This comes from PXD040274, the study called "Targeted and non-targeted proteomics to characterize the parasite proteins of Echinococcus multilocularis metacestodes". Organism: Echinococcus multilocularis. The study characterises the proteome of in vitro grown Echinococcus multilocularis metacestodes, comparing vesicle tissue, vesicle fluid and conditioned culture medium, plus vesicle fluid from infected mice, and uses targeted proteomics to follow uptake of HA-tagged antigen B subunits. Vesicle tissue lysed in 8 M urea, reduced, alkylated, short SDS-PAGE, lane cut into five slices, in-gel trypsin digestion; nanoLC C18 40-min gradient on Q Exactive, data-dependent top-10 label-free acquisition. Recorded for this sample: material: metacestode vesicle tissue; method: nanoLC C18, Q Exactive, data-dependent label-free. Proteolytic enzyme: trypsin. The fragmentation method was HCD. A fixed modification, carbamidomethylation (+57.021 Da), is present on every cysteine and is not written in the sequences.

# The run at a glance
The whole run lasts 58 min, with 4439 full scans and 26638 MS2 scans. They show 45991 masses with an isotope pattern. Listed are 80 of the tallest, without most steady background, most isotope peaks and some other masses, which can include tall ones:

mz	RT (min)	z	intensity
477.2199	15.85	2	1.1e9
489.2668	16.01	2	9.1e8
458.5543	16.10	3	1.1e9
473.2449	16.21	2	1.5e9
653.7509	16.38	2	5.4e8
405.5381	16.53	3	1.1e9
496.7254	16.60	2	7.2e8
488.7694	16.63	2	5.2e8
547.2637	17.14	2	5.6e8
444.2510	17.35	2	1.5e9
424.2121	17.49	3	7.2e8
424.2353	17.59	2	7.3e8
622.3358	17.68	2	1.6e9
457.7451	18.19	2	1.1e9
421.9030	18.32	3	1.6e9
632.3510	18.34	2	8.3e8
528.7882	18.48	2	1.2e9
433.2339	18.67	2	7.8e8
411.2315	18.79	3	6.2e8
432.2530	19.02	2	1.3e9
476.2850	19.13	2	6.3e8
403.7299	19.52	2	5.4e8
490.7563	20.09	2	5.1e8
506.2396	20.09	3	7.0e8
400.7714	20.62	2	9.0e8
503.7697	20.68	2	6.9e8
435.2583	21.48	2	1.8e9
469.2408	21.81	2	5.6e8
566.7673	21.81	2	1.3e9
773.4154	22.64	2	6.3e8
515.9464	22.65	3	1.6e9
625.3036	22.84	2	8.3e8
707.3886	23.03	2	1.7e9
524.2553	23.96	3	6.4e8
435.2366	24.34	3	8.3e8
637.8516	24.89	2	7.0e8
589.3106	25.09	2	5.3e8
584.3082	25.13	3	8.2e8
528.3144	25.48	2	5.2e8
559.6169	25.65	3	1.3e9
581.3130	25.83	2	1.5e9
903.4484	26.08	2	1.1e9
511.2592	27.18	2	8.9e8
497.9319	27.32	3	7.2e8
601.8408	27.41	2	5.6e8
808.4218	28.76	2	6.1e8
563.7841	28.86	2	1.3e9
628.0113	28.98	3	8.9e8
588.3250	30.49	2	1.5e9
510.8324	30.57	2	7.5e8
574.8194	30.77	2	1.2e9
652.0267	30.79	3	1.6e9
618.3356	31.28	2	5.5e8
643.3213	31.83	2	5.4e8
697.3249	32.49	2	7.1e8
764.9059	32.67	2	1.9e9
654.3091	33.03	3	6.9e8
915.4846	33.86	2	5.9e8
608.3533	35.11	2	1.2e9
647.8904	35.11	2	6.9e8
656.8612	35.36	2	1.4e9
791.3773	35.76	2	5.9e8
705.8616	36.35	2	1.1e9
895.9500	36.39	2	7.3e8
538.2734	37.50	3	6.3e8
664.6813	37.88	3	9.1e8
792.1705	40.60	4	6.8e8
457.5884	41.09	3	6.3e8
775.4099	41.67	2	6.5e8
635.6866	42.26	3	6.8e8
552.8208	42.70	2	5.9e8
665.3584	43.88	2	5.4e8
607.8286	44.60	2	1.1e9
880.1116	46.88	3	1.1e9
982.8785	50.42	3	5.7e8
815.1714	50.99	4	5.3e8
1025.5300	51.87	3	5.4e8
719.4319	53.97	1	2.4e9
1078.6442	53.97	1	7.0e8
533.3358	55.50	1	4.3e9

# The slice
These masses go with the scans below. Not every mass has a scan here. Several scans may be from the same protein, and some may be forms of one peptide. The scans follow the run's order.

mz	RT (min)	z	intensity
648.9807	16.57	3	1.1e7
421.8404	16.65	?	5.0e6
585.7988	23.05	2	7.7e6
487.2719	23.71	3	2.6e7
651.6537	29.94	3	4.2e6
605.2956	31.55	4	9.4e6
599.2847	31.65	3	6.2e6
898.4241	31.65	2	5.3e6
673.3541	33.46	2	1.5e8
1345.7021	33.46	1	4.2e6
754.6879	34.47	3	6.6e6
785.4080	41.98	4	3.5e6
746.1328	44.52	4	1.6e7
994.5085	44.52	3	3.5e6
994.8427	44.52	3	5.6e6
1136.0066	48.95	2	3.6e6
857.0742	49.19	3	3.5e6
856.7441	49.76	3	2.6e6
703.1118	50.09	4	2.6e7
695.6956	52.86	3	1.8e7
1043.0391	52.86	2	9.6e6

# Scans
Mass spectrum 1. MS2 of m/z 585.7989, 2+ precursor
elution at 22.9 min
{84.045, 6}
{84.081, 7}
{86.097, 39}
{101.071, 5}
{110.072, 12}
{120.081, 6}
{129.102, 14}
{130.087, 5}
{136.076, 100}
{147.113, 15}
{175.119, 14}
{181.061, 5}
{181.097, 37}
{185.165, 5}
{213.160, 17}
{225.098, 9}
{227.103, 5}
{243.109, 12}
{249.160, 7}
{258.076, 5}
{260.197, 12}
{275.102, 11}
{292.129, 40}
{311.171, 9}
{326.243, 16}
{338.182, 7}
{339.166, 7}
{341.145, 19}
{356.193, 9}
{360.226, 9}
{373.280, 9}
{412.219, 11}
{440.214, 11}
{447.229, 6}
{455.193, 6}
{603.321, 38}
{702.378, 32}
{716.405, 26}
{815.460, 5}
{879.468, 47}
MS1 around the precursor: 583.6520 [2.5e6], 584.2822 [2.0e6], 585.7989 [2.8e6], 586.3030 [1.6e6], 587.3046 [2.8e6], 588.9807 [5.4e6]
Rank 1: YQYLGVNSAR
Estimated confidence: high
Competing matches: nothing close
Fragment annotation:
- y1, 175.119
- y4, 447.229
- y6, 603.321
- y7, 716.405
- y8, 879.468
- b2, 292.129
- b3, 455.193
- b2-NH3, 275.102
- imm(Q-NH3), 84.045
- imm(L/I), 86.097
- imm(Q), 101.071
- imm(Y), 136.076

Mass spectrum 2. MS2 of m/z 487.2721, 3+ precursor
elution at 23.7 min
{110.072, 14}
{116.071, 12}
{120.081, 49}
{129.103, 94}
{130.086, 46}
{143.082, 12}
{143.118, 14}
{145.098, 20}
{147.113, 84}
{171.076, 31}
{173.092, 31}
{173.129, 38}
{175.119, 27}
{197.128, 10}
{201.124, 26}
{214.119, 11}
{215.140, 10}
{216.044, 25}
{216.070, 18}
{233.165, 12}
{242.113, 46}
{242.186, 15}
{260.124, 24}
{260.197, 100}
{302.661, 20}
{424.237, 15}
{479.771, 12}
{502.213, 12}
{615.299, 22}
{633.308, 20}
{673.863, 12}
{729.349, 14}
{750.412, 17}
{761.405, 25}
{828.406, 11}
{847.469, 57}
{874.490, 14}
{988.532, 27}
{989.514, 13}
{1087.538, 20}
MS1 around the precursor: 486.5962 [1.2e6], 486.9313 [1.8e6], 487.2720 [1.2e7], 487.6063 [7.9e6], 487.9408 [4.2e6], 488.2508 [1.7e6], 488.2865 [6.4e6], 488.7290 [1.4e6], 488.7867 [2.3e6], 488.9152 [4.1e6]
Rank 1: ISTAVNLKEEDIK
Estimated confidence: high
Competing matches: nothing close
Fragment annotation:
- y1, 147.113
- y2, 260.197
- y5, 633.308
- y6, 761.405
- y7, 874.490
- y8, 988.532
- y12++, 673.863
- b2, 201.124
- y1-H2O, 129.103
- y1-NH3, 130.086
- y2-H2O, 242.186
- y5-H2O, 615.299
- a2, 173.129
- internal STA-H2O, 242.113
- internal STA, 260.124
- internal KEED, 502.213

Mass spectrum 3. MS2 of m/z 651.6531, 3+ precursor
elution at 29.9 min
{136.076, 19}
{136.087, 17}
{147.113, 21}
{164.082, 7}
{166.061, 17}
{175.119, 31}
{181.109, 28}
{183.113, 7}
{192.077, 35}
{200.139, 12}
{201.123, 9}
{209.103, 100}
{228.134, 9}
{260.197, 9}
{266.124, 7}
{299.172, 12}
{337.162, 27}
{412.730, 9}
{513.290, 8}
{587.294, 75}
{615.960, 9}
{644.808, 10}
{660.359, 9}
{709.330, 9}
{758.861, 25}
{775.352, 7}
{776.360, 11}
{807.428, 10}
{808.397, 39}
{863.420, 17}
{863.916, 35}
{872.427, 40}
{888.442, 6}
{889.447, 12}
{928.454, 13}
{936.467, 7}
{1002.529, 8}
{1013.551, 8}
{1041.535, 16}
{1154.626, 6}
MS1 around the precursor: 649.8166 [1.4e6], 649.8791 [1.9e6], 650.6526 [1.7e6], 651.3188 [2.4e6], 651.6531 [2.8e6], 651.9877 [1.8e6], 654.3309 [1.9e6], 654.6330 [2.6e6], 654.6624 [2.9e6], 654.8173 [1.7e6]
Rank 1: AHQVVEDGYEFFAQRR picked at isotope +1
Estimated confidence: high
Competing matches: nothing close
Fragment annotation:
- y1, 175.119
- y6++, 412.730
- y9++, 587.294
- y10++, 644.808
- y11++, 709.330
- y12++, 758.861
- y13++, 808.397
- y14++, 872.427
- b2, 209.103
- b3, 337.162
- y4-NH3, 513.290
- y5-NH3, 660.359
- y6-NH3, 807.428
- y7-NH3, 936.467
- y14-H2O++, 863.420
- y14-NH3++, 863.916
- a2, 181.109
- internal QV-CO, 200.139
- internal QV, 228.134
- internal HQ, 266.124
- imm(Y), 136.076

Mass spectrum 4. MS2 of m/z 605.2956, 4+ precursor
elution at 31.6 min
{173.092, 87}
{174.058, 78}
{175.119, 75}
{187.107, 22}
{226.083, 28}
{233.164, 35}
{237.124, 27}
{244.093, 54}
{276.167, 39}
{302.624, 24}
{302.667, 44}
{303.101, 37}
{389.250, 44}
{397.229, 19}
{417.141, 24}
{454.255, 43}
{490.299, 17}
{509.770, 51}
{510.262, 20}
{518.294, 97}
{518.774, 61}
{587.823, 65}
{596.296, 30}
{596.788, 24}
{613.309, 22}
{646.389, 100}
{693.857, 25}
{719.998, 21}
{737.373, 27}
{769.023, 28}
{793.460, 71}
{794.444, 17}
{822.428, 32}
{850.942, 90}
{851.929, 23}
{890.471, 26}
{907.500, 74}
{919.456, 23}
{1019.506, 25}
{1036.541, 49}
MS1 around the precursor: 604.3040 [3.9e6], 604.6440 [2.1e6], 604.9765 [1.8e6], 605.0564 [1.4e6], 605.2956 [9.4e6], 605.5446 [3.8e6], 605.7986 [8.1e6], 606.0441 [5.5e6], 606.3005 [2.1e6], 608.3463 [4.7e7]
Rank 1: IFCCHGGLSPDLQTMEQIRR
Estimated confidence: fairly high
Competing matches: nothing close
Fragment annotation:
- y1, 175.119
- y9++, 587.823
- y11++, 693.857
- y12++, 737.373
- y14++, 822.428
- y15++, 850.942
- y16++, 919.456
- y16+++, 613.309
- y18+++, 719.998
- y19+++, 769.023
- a2, 233.164

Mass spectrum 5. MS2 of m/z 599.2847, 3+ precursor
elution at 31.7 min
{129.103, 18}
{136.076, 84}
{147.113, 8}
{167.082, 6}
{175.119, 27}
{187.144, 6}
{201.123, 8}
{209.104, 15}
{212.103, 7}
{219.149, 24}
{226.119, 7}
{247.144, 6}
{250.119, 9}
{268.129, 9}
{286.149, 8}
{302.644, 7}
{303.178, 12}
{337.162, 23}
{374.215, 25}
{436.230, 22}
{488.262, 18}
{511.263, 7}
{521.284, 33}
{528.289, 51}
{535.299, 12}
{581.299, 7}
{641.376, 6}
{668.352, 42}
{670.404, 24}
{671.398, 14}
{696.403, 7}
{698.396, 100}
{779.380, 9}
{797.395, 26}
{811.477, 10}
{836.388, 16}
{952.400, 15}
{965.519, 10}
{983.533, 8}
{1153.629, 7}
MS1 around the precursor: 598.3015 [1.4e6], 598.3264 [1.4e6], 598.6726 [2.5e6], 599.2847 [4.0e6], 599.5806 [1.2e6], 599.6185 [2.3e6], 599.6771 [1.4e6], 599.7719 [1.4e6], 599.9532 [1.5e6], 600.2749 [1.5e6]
Rank 1: AHQVVEDGYEFFAQR
Estimated confidence: high
Competing matches: nothing close
Fragment annotation:
- y1, 175.119
- y2, 303.178
- y3, 374.215
- y4, 521.284
- y5, 668.352
- y6, 797.395
- b2, 209.104
- b3, 337.162
- b4, 436.230
- b5, 535.299
- b8, 836.388
- y2-NH3, 286.149
- imm(Y), 136.076

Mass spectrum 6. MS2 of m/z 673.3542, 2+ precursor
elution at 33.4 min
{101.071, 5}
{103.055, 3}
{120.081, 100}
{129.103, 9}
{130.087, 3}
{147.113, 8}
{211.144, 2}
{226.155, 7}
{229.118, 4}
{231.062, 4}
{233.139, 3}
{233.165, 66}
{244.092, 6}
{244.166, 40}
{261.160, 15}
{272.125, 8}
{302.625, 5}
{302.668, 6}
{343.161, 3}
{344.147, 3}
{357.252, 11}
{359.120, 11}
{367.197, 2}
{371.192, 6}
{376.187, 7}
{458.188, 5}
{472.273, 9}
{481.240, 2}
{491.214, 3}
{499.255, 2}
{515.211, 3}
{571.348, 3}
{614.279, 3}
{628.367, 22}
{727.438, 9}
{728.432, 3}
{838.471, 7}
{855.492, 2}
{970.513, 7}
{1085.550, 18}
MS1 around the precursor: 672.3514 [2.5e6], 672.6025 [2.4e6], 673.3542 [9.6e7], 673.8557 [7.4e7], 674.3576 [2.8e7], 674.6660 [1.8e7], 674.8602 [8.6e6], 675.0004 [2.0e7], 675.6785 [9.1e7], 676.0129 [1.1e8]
Rank 1: FLDDQVGVDLPK
Estimated confidence: high
Competing matches: nothing close
Fragment annotation:
- y1, 147.113
- y2, 244.166
- y3, 357.252
- y4, 472.273
- y5, 571.348
- y6, 628.367
- y7, 727.438
- y8, 855.492
- y9, 970.513
- y10, 1085.550
- b2, 261.160
- b3, 376.187
- b4, 491.214
- y1-H2O, 129.103
- y1-NH3, 130.087
- y2-H2O, 226.155
- y8-NH3, 838.471
- a2, 233.165
- internal LP, 211.144
- internal LD, 229.118
- internal DD, 231.062
- internal DQ, 244.092
- internal GVD, 272.125
- internal DQV, 343.161
- internal LDD, 344.147
- internal DDQ, 359.120
- internal VGVD, 371.192
- internal DDQV, 458.188
- imm(Q), 101.071
- imm(F), 120.081

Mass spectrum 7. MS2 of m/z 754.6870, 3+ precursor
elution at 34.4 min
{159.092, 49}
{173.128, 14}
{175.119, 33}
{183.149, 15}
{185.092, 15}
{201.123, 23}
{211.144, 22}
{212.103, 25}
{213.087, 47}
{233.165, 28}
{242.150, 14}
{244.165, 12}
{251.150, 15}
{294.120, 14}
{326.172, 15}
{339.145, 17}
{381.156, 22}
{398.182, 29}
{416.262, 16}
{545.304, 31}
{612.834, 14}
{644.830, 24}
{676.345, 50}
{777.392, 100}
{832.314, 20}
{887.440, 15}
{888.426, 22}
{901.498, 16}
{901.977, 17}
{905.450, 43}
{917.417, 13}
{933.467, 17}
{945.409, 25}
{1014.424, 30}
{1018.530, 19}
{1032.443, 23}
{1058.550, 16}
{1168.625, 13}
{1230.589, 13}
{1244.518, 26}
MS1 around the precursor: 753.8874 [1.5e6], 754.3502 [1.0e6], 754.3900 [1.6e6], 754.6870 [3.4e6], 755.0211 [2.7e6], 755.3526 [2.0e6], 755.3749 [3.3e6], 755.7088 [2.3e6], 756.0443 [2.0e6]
Rank 1: IFCCHGGLSPDLQTMEQIR
Estimated confidence: high
Competing matches: nothing close
Fragment annotation:
- y1, 175.119
- y3, 416.262
- y4, 545.304
- y5, 676.345
- y6, 777.392
- y7, 905.450
- y8, 1018.530
- b8, 945.409
- b9, 1032.443
- b11, 1244.518
- y7-H2O, 887.440
- y7-NH3, 888.426
- b9-H2O, 1014.424
- a2, 233.165
- a8, 917.417
- internal LS-CO, 173.128
- internal SP, 185.092
- internal LS, 201.123
- internal PD, 213.087
- internal LQ, 242.150
- internal PDL, 326.172

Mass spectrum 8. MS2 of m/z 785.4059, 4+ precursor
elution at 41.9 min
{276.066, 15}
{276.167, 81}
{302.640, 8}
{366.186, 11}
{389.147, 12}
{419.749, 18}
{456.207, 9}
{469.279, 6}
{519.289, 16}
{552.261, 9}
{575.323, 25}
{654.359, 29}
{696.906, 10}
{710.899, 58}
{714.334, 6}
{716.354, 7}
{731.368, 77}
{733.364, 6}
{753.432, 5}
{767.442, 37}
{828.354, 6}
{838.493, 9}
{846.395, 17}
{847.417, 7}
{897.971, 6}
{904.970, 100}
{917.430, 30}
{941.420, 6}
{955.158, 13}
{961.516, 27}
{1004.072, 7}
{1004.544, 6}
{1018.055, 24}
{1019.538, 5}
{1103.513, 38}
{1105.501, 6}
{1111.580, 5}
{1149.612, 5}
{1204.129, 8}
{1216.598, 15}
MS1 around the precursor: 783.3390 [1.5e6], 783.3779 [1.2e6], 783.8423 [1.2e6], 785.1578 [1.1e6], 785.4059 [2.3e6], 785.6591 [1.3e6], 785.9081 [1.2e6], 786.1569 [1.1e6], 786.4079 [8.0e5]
Rank 1: RVLRPTDVPDTGLLCDILWADPDKDTR picked at isotope +1
Estimated confidence: high
Competing matches: nothing close
Fragment annotation:
- y2, 276.167
- y4, 519.289
- y6, 731.368
- y6++, 366.186
- y7, 846.395
- y8, 917.430
- y9, 1103.513
- y9++, 552.261
- y10, 1216.598
- b7, 838.493
- b7++, 419.749
- b8++, 469.279
- b10++, 575.323
- b12++, 654.359
- b13++, 710.899
- b14++, 767.442
- b16++, 904.970
- b17++, 961.516
- b18++, 1018.055
- b21++, 1204.129
- internal CD, 276.066
- internal LCD, 389.147
- internal DPDK, 456.207

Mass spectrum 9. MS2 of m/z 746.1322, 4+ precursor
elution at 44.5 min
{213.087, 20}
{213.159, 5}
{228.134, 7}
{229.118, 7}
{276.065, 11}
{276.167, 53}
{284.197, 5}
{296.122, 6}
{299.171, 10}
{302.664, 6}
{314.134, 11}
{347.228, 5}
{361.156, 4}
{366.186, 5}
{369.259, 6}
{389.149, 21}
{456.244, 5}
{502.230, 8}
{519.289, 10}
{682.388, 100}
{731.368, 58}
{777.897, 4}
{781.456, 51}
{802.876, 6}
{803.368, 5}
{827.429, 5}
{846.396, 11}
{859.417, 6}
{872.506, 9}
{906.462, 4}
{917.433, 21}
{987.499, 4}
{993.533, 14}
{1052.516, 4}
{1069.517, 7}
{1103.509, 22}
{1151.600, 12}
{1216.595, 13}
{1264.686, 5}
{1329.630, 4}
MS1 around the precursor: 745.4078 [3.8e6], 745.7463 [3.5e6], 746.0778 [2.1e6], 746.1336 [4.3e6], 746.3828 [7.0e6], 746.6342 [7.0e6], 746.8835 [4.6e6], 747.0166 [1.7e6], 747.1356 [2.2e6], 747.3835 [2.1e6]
Rank 1: VLRPTDVPDTGLLCDILWADPDKDTR
Estimated confidence: high
Competing matches: nothing close
Fragment annotation:
- y2, 276.167
- y4, 519.289
- y6, 731.368
- y6++, 366.186
- y7, 846.396
- y8, 917.433
- y9, 1103.509
- y10, 1216.595
- y13++, 802.876
- y14++, 859.417
- y18++, 1052.516
- b2, 213.159
- b3, 369.259
- b6, 682.388
- b7, 781.456
- b9, 993.533
- b11, 1151.600
- b12, 1264.686
- internal PD, 213.087
- internal DI, 229.118
- internal CD, 276.065
- internal GLL, 284.197
- internal PTD-H2O, 296.122
- internal PTD, 314.134
- internal LCD, 389.149
- internal LLCD, 502.230

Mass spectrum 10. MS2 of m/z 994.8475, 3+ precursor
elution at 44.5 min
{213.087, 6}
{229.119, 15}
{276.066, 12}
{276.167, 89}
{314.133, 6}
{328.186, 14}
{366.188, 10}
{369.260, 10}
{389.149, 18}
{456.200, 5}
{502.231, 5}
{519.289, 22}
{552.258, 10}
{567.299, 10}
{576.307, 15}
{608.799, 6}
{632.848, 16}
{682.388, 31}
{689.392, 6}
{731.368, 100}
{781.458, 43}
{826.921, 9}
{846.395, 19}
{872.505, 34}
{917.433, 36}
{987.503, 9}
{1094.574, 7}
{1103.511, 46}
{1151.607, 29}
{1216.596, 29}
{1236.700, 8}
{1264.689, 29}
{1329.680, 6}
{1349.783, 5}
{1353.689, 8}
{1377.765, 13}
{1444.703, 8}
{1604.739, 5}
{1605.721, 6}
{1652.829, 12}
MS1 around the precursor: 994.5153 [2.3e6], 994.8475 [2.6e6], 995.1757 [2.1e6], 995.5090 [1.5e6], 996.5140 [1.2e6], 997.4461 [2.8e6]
Rank 1: VLRPTDVPDTGLLCDILWADPDKDTR picked at isotope +1
Estimated confidence: fairly high
Competing matches: nothing close
Fragment annotation:
- y2, 276.167
- y4, 519.289
- y6, 731.368
- y6++, 366.188
- y7, 846.395
- y8, 917.433
- y9, 1103.511
- y9++, 552.258
- y10, 1216.596
- y10++, 608.799
- y11, 1329.680
- y12, 1444.703
- y13, 1604.739
- b3, 369.260
- b6, 682.388
- b7, 781.458
- b10, 1094.574
- b11, 1151.607
- b11++, 576.307
- b12, 1264.689
- b12++, 632.848
- b13, 1377.765
- b13++, 689.392
- b15, 1652.829
- b15++, 826.921
- b11-H2O++, 567.299
- a12, 1236.700
- a13, 1349.783
- internal PD, 213.087
- internal DI, 229.119
- internal CD, 276.066
- internal PTD, 314.133
- internal LCD, 389.149
- internal LLCD, 502.231

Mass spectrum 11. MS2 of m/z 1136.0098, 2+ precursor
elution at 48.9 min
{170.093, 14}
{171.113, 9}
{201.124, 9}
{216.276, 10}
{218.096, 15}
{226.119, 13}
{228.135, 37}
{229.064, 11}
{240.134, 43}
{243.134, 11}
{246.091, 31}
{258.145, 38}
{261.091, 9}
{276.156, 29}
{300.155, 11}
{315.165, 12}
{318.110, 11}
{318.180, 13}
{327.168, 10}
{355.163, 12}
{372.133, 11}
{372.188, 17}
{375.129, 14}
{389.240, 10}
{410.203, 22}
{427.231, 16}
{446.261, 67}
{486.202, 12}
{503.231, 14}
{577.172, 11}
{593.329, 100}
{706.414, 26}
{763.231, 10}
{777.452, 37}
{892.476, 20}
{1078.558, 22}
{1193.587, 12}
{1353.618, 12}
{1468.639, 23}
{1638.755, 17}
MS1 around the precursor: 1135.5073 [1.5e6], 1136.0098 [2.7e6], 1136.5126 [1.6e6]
Rank 1: GSINMEGLDCDWDAIFGLEK picked at isotope +1
Estimated confidence: high
Competing matches: nothing close
Fragment annotation:
- y2, 276.156
- y3, 389.240
- y4, 446.261
- y5, 593.329
- y6, 706.414
- y7, 777.452
- y8, 892.476
- y9, 1078.558
- y10, 1193.587
- y11, 1353.618
- y12, 1468.639
- y14, 1638.755
- b3, 258.145
- b4, 372.188
- b5, 503.231
- b3-H2O, 240.134
- b4-NH3, 355.163
- b5-NH3, 486.202
- internal GL, 171.113
- internal SI, 201.124
- internal NM-CO, 218.096
- internal IN, 228.135
- internal LE, 243.134
- internal NM, 246.091
- internal ME, 261.091
- internal EGL, 300.155
- internal SIN, 315.165
- internal MEG, 318.110
- internal IFG, 318.180
- internal DCDW, 577.172

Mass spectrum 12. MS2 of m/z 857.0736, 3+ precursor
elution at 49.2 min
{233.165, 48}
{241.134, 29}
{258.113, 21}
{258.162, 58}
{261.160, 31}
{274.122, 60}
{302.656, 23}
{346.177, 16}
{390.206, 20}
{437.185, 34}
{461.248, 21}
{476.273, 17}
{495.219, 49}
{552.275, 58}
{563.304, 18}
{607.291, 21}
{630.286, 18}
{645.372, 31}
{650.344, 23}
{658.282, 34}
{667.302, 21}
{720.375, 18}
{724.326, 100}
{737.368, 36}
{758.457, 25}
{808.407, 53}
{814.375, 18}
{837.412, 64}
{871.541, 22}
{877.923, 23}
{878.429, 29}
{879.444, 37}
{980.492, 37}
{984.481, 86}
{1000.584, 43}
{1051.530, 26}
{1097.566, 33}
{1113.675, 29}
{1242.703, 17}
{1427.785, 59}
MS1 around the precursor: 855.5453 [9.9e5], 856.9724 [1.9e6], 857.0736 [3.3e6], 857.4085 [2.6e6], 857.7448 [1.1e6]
Rank 1: LFEYGGFPPDANYLFLGDYVDR picked at isotope +1
Estimated confidence: fairly high
Competing matches: nothing close
Fragment annotation:
- y4, 552.275
- y6, 724.326
- y7, 837.412
- y8, 984.481
- y9, 1097.566
- y15++, 877.923
- b2, 261.160
- b3, 390.206
- b6, 667.302
- b7, 814.375
- a2, 233.165
- internal PPDAN, 495.219
- internal PPDANY, 658.282
- y15++ 13C, 878.429

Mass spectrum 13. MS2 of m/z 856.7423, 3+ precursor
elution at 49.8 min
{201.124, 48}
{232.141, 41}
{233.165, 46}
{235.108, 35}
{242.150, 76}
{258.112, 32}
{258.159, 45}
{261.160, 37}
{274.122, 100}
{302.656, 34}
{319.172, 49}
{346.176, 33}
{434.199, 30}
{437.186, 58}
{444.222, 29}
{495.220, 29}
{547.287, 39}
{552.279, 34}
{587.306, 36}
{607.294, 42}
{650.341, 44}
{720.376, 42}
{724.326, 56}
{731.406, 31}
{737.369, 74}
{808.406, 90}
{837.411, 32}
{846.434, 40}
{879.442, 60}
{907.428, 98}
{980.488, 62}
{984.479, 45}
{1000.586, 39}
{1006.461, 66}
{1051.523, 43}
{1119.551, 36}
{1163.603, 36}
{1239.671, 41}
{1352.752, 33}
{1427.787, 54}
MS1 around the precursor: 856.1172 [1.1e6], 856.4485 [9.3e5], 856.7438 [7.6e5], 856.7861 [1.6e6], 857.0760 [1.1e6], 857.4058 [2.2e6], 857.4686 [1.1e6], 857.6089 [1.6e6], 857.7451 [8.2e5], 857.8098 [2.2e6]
Rank 1: LFEYGGFPPDANYLFLGDYVDR
Estimated confidence: low
Competing matches: nothing close
Fragment annotation:
- y4, 552.279
- y6, 724.326
- y7, 837.411
- y8, 984.479
- b2, 261.160
- a2, 233.165

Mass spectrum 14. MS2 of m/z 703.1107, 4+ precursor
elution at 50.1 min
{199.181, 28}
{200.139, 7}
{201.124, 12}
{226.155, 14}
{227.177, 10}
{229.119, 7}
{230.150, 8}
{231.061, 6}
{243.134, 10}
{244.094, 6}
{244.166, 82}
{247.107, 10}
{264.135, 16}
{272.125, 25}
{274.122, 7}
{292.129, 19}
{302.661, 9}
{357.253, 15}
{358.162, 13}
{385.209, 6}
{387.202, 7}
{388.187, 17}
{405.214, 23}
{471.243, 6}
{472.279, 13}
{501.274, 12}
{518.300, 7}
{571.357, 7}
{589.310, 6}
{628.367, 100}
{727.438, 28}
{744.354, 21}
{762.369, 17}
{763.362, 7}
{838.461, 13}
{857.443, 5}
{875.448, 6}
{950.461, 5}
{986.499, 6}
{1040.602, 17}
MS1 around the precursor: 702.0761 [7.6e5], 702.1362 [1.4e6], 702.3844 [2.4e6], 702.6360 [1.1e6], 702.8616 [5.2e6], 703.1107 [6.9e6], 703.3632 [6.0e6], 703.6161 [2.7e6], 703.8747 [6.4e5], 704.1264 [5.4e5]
Rank 1: QYLLEDIEETTKFLDDQVGVDLPK picked at isotope +1
Estimated confidence: fairly high
Competing matches: nothing close
Fragment annotation:
- y2, 244.166
- y3, 357.253
- y4, 472.279
- y6, 628.367
- y7, 727.438
- y15++, 838.461
- b2, 292.129
- b3, 405.214
- b4, 518.300
- b6, 762.369
- b7, 875.448
- y2-H2O, 226.155
- b2-H2O, 274.122
- b3-H2O, 387.202
- b3-NH3, 388.187
- b4-NH3, 501.274
- b6-H2O, 744.354
- b7-H2O, 857.443
- b8-H2O, 986.499
- a2, 264.135
- internal LL-CO, 199.181
- internal DI-CO, 201.124
- internal LL, 227.177
- internal DI, 229.119
- internal TK, 230.150
- internal DD, 231.061
- internal LE, 243.134
- internal DQ, 244.094
- internal GVD, 272.125
- internal LED, 358.162
- internal GVDL, 385.209
- internal LLED, 471.243

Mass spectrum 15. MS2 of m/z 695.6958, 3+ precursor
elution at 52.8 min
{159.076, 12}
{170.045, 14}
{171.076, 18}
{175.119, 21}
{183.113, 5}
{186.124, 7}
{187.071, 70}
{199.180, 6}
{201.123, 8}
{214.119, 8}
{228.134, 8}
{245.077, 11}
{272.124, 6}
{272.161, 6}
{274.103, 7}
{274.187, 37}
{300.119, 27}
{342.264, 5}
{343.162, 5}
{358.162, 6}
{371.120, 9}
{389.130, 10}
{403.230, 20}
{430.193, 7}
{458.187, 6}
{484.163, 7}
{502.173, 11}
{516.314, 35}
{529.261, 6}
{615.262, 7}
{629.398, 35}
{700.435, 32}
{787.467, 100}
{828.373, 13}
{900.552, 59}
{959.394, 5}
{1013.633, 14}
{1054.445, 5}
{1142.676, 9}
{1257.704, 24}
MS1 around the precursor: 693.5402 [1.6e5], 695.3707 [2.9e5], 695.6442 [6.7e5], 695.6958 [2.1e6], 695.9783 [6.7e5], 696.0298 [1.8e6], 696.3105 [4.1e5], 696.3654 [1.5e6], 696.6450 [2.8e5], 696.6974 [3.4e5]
Rank 1: (+42.01)-AGESDLNVDEIISALLEVR
Estimated confidence: high
Competing matches: nothing close
Fragment annotation:
- y1, 175.119
- y2, 274.187
- y3, 403.230
- y4, 516.314
- y5, 629.398
- y6, 700.435
- y7, 787.467
- y8, 900.552
- y9, 1013.633
- y10, 1142.676
- y11, 1257.704
- b2, 171.076
- b3, 300.119
- b5, 502.173
- b6, 615.262
- b8, 828.373
- b5-H2O, 484.163
- a3, 272.124
- internal SA, 159.076
- internal IS-H2O, 183.113
- internal NV-CO, 186.124
- internal GE, 187.071
- internal IS, 201.123
- internal NV, 214.119
- internal LN, 228.134
- internal DE, 245.077
- internal ISA, 272.161
- internal GES, 274.103
- internal DLN, 343.162
- internal DEI, 358.162
- internal GESD, 389.130
- internal SDLN, 430.193
- internal NVDE, 458.187

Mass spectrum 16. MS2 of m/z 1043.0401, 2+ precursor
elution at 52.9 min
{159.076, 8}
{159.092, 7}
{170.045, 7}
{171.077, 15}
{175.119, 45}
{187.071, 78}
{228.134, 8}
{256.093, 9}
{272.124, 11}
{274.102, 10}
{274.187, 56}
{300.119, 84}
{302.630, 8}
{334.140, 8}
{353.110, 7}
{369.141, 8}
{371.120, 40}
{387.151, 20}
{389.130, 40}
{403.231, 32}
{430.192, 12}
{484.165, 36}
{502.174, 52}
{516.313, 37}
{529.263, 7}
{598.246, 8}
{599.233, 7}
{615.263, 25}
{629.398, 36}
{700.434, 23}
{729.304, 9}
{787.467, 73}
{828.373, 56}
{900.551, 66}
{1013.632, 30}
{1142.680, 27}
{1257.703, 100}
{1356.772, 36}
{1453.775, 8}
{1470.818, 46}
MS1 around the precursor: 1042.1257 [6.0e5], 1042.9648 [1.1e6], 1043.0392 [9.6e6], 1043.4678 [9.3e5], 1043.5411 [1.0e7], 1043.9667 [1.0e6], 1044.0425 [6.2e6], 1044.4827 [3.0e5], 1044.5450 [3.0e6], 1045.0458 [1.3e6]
Same neutral mass as scan 15, in a different charge state and at about the same time. The peaks in common include that scan's y4, y5, y6, y7, y8, y9, y10 and y11.
Rank 1: (+42.01)-AGESDLNVDEIISALLEVR
Estimated confidence: high
Competing matches: nothing close
Fragment annotation:
- y1, 175.119
- y2, 274.187
- y3, 403.231
- y4, 516.313
- y5, 629.398
- y6, 700.434
- y7, 787.467
- y8, 900.551
- y9, 1013.632
- y10, 1142.680
- y11, 1257.703
- y12, 1356.772
- y13, 1470.818
- b2, 171.077
- b3, 300.119
- b4, 387.151
- b5, 502.174
- b6, 615.263
- b7, 729.304
- b8, 828.373
- b4-H2O, 369.141
- b5-H2O, 484.165
- a3, 272.124
- internal SA, 159.076
- internal GE, 187.071
- internal LN, 228.134
- internal GES-H2O, 256.093
- internal GES, 274.102
- internal GESD, 389.130
- internal SDLN, 430.192

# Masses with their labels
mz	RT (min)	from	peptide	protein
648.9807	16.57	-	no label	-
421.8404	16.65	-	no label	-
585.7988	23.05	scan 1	YQYLGVNSAR	Serine/threonine-protein phosphatase (A0A068Y706)
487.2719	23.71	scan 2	ISTAVNLKEEDIK	Serine/threonine-protein phosphatase (A0A068Y706)
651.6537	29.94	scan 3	AHQVVEDGYEFFAQRR picked at isotope +1	Serine/threonine-protein phosphatase (A0A068Y706)
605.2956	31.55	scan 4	IFCCHGGLSPDLQTMEQIRR	Serine/threonine-protein phosphatase (A0A068Y706)
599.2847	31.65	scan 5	AHQVVEDGYEFFAQR	Serine/threonine-protein phosphatase (A0A068Y706)
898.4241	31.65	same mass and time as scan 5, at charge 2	AHQVVEDGYEFFAQR	Serine/threonine-protein phosphatase (A0A068Y706)
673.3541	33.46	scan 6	FLDDQVGVDLPK	phosphoenolpyruvate carboxykinase (GTP) (I3NX80)
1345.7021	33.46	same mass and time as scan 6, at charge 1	FLDDQVGVDLPK	phosphoenolpyruvate carboxykinase (GTP) (I3NX80)
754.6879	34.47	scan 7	IFCCHGGLSPDLQTMEQIR	Serine/threonine-protein phosphatase (A0A068Y706)
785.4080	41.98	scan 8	RVLRPTDVPDTGLLCDILWADPDKDTR picked at isotope +1	Serine/threonine-protein phosphatase (A0A068Y706)
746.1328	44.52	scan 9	VLRPTDVPDTGLLCDILWADPDKDTR	Serine/threonine-protein phosphatase (A0A068Y706)
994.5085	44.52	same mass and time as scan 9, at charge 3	VLRPTDVPDTGLLCDILWADPDKDTR	Serine/threonine-protein phosphatase (A0A068Y706)
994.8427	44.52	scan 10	VLRPTDVPDTGLLCDILWADPDKDTR picked at isotope +1	Serine/threonine-protein phosphatase (A0A068Y706)
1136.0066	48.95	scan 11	GSINMEGLDCDWDAIFGLEK picked at isotope +1	phosphoenolpyruvate carboxykinase (GTP) (I3NX80)
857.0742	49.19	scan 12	LFEYGGFPPDANYLFLGDYVDR picked at isotope +1	Serine/threonine-protein phosphatase (A0A068Y706)
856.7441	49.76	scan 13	LFEYGGFPPDANYLFLGDYVDR (uncertain)	Serine/threonine-protein phosphatase (A0A068Y706), if the peptide is right
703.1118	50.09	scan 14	QYLLEDIEETTKFLDDQVGVDLPK picked at isotope +1	phosphoenolpyruvate carboxykinase (GTP) (I3NX80)
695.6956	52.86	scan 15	(+42.01)-AGESDLNVDEIISALLEVR	Serine/threonine-protein phosphatase (A0A068Y706)
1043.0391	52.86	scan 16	(+42.01)-AGESDLNVDEIISALLEVR	Serine/threonine-protein phosphatase (A0A068Y706)

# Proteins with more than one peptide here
- Scans 1, 2, 3, 4, 5, 7, 8, 9, 10, 12, 15 and 16: 10 peptides of Serine/threonine-protein phosphatase (EmuJ_000522800, A0A068Y706). These scans cover residues 2-20, 24-36, 75-96, 169-214, 247-262 and 305-314 of its 323 residues. Scan 13 may belong here too.
- Scans 6, 11 and 14: 3 peptides of phosphoenolpyruvate carboxykinase (GTP) (I3NX80). These scans cover residues 585-628 of its 644 residues.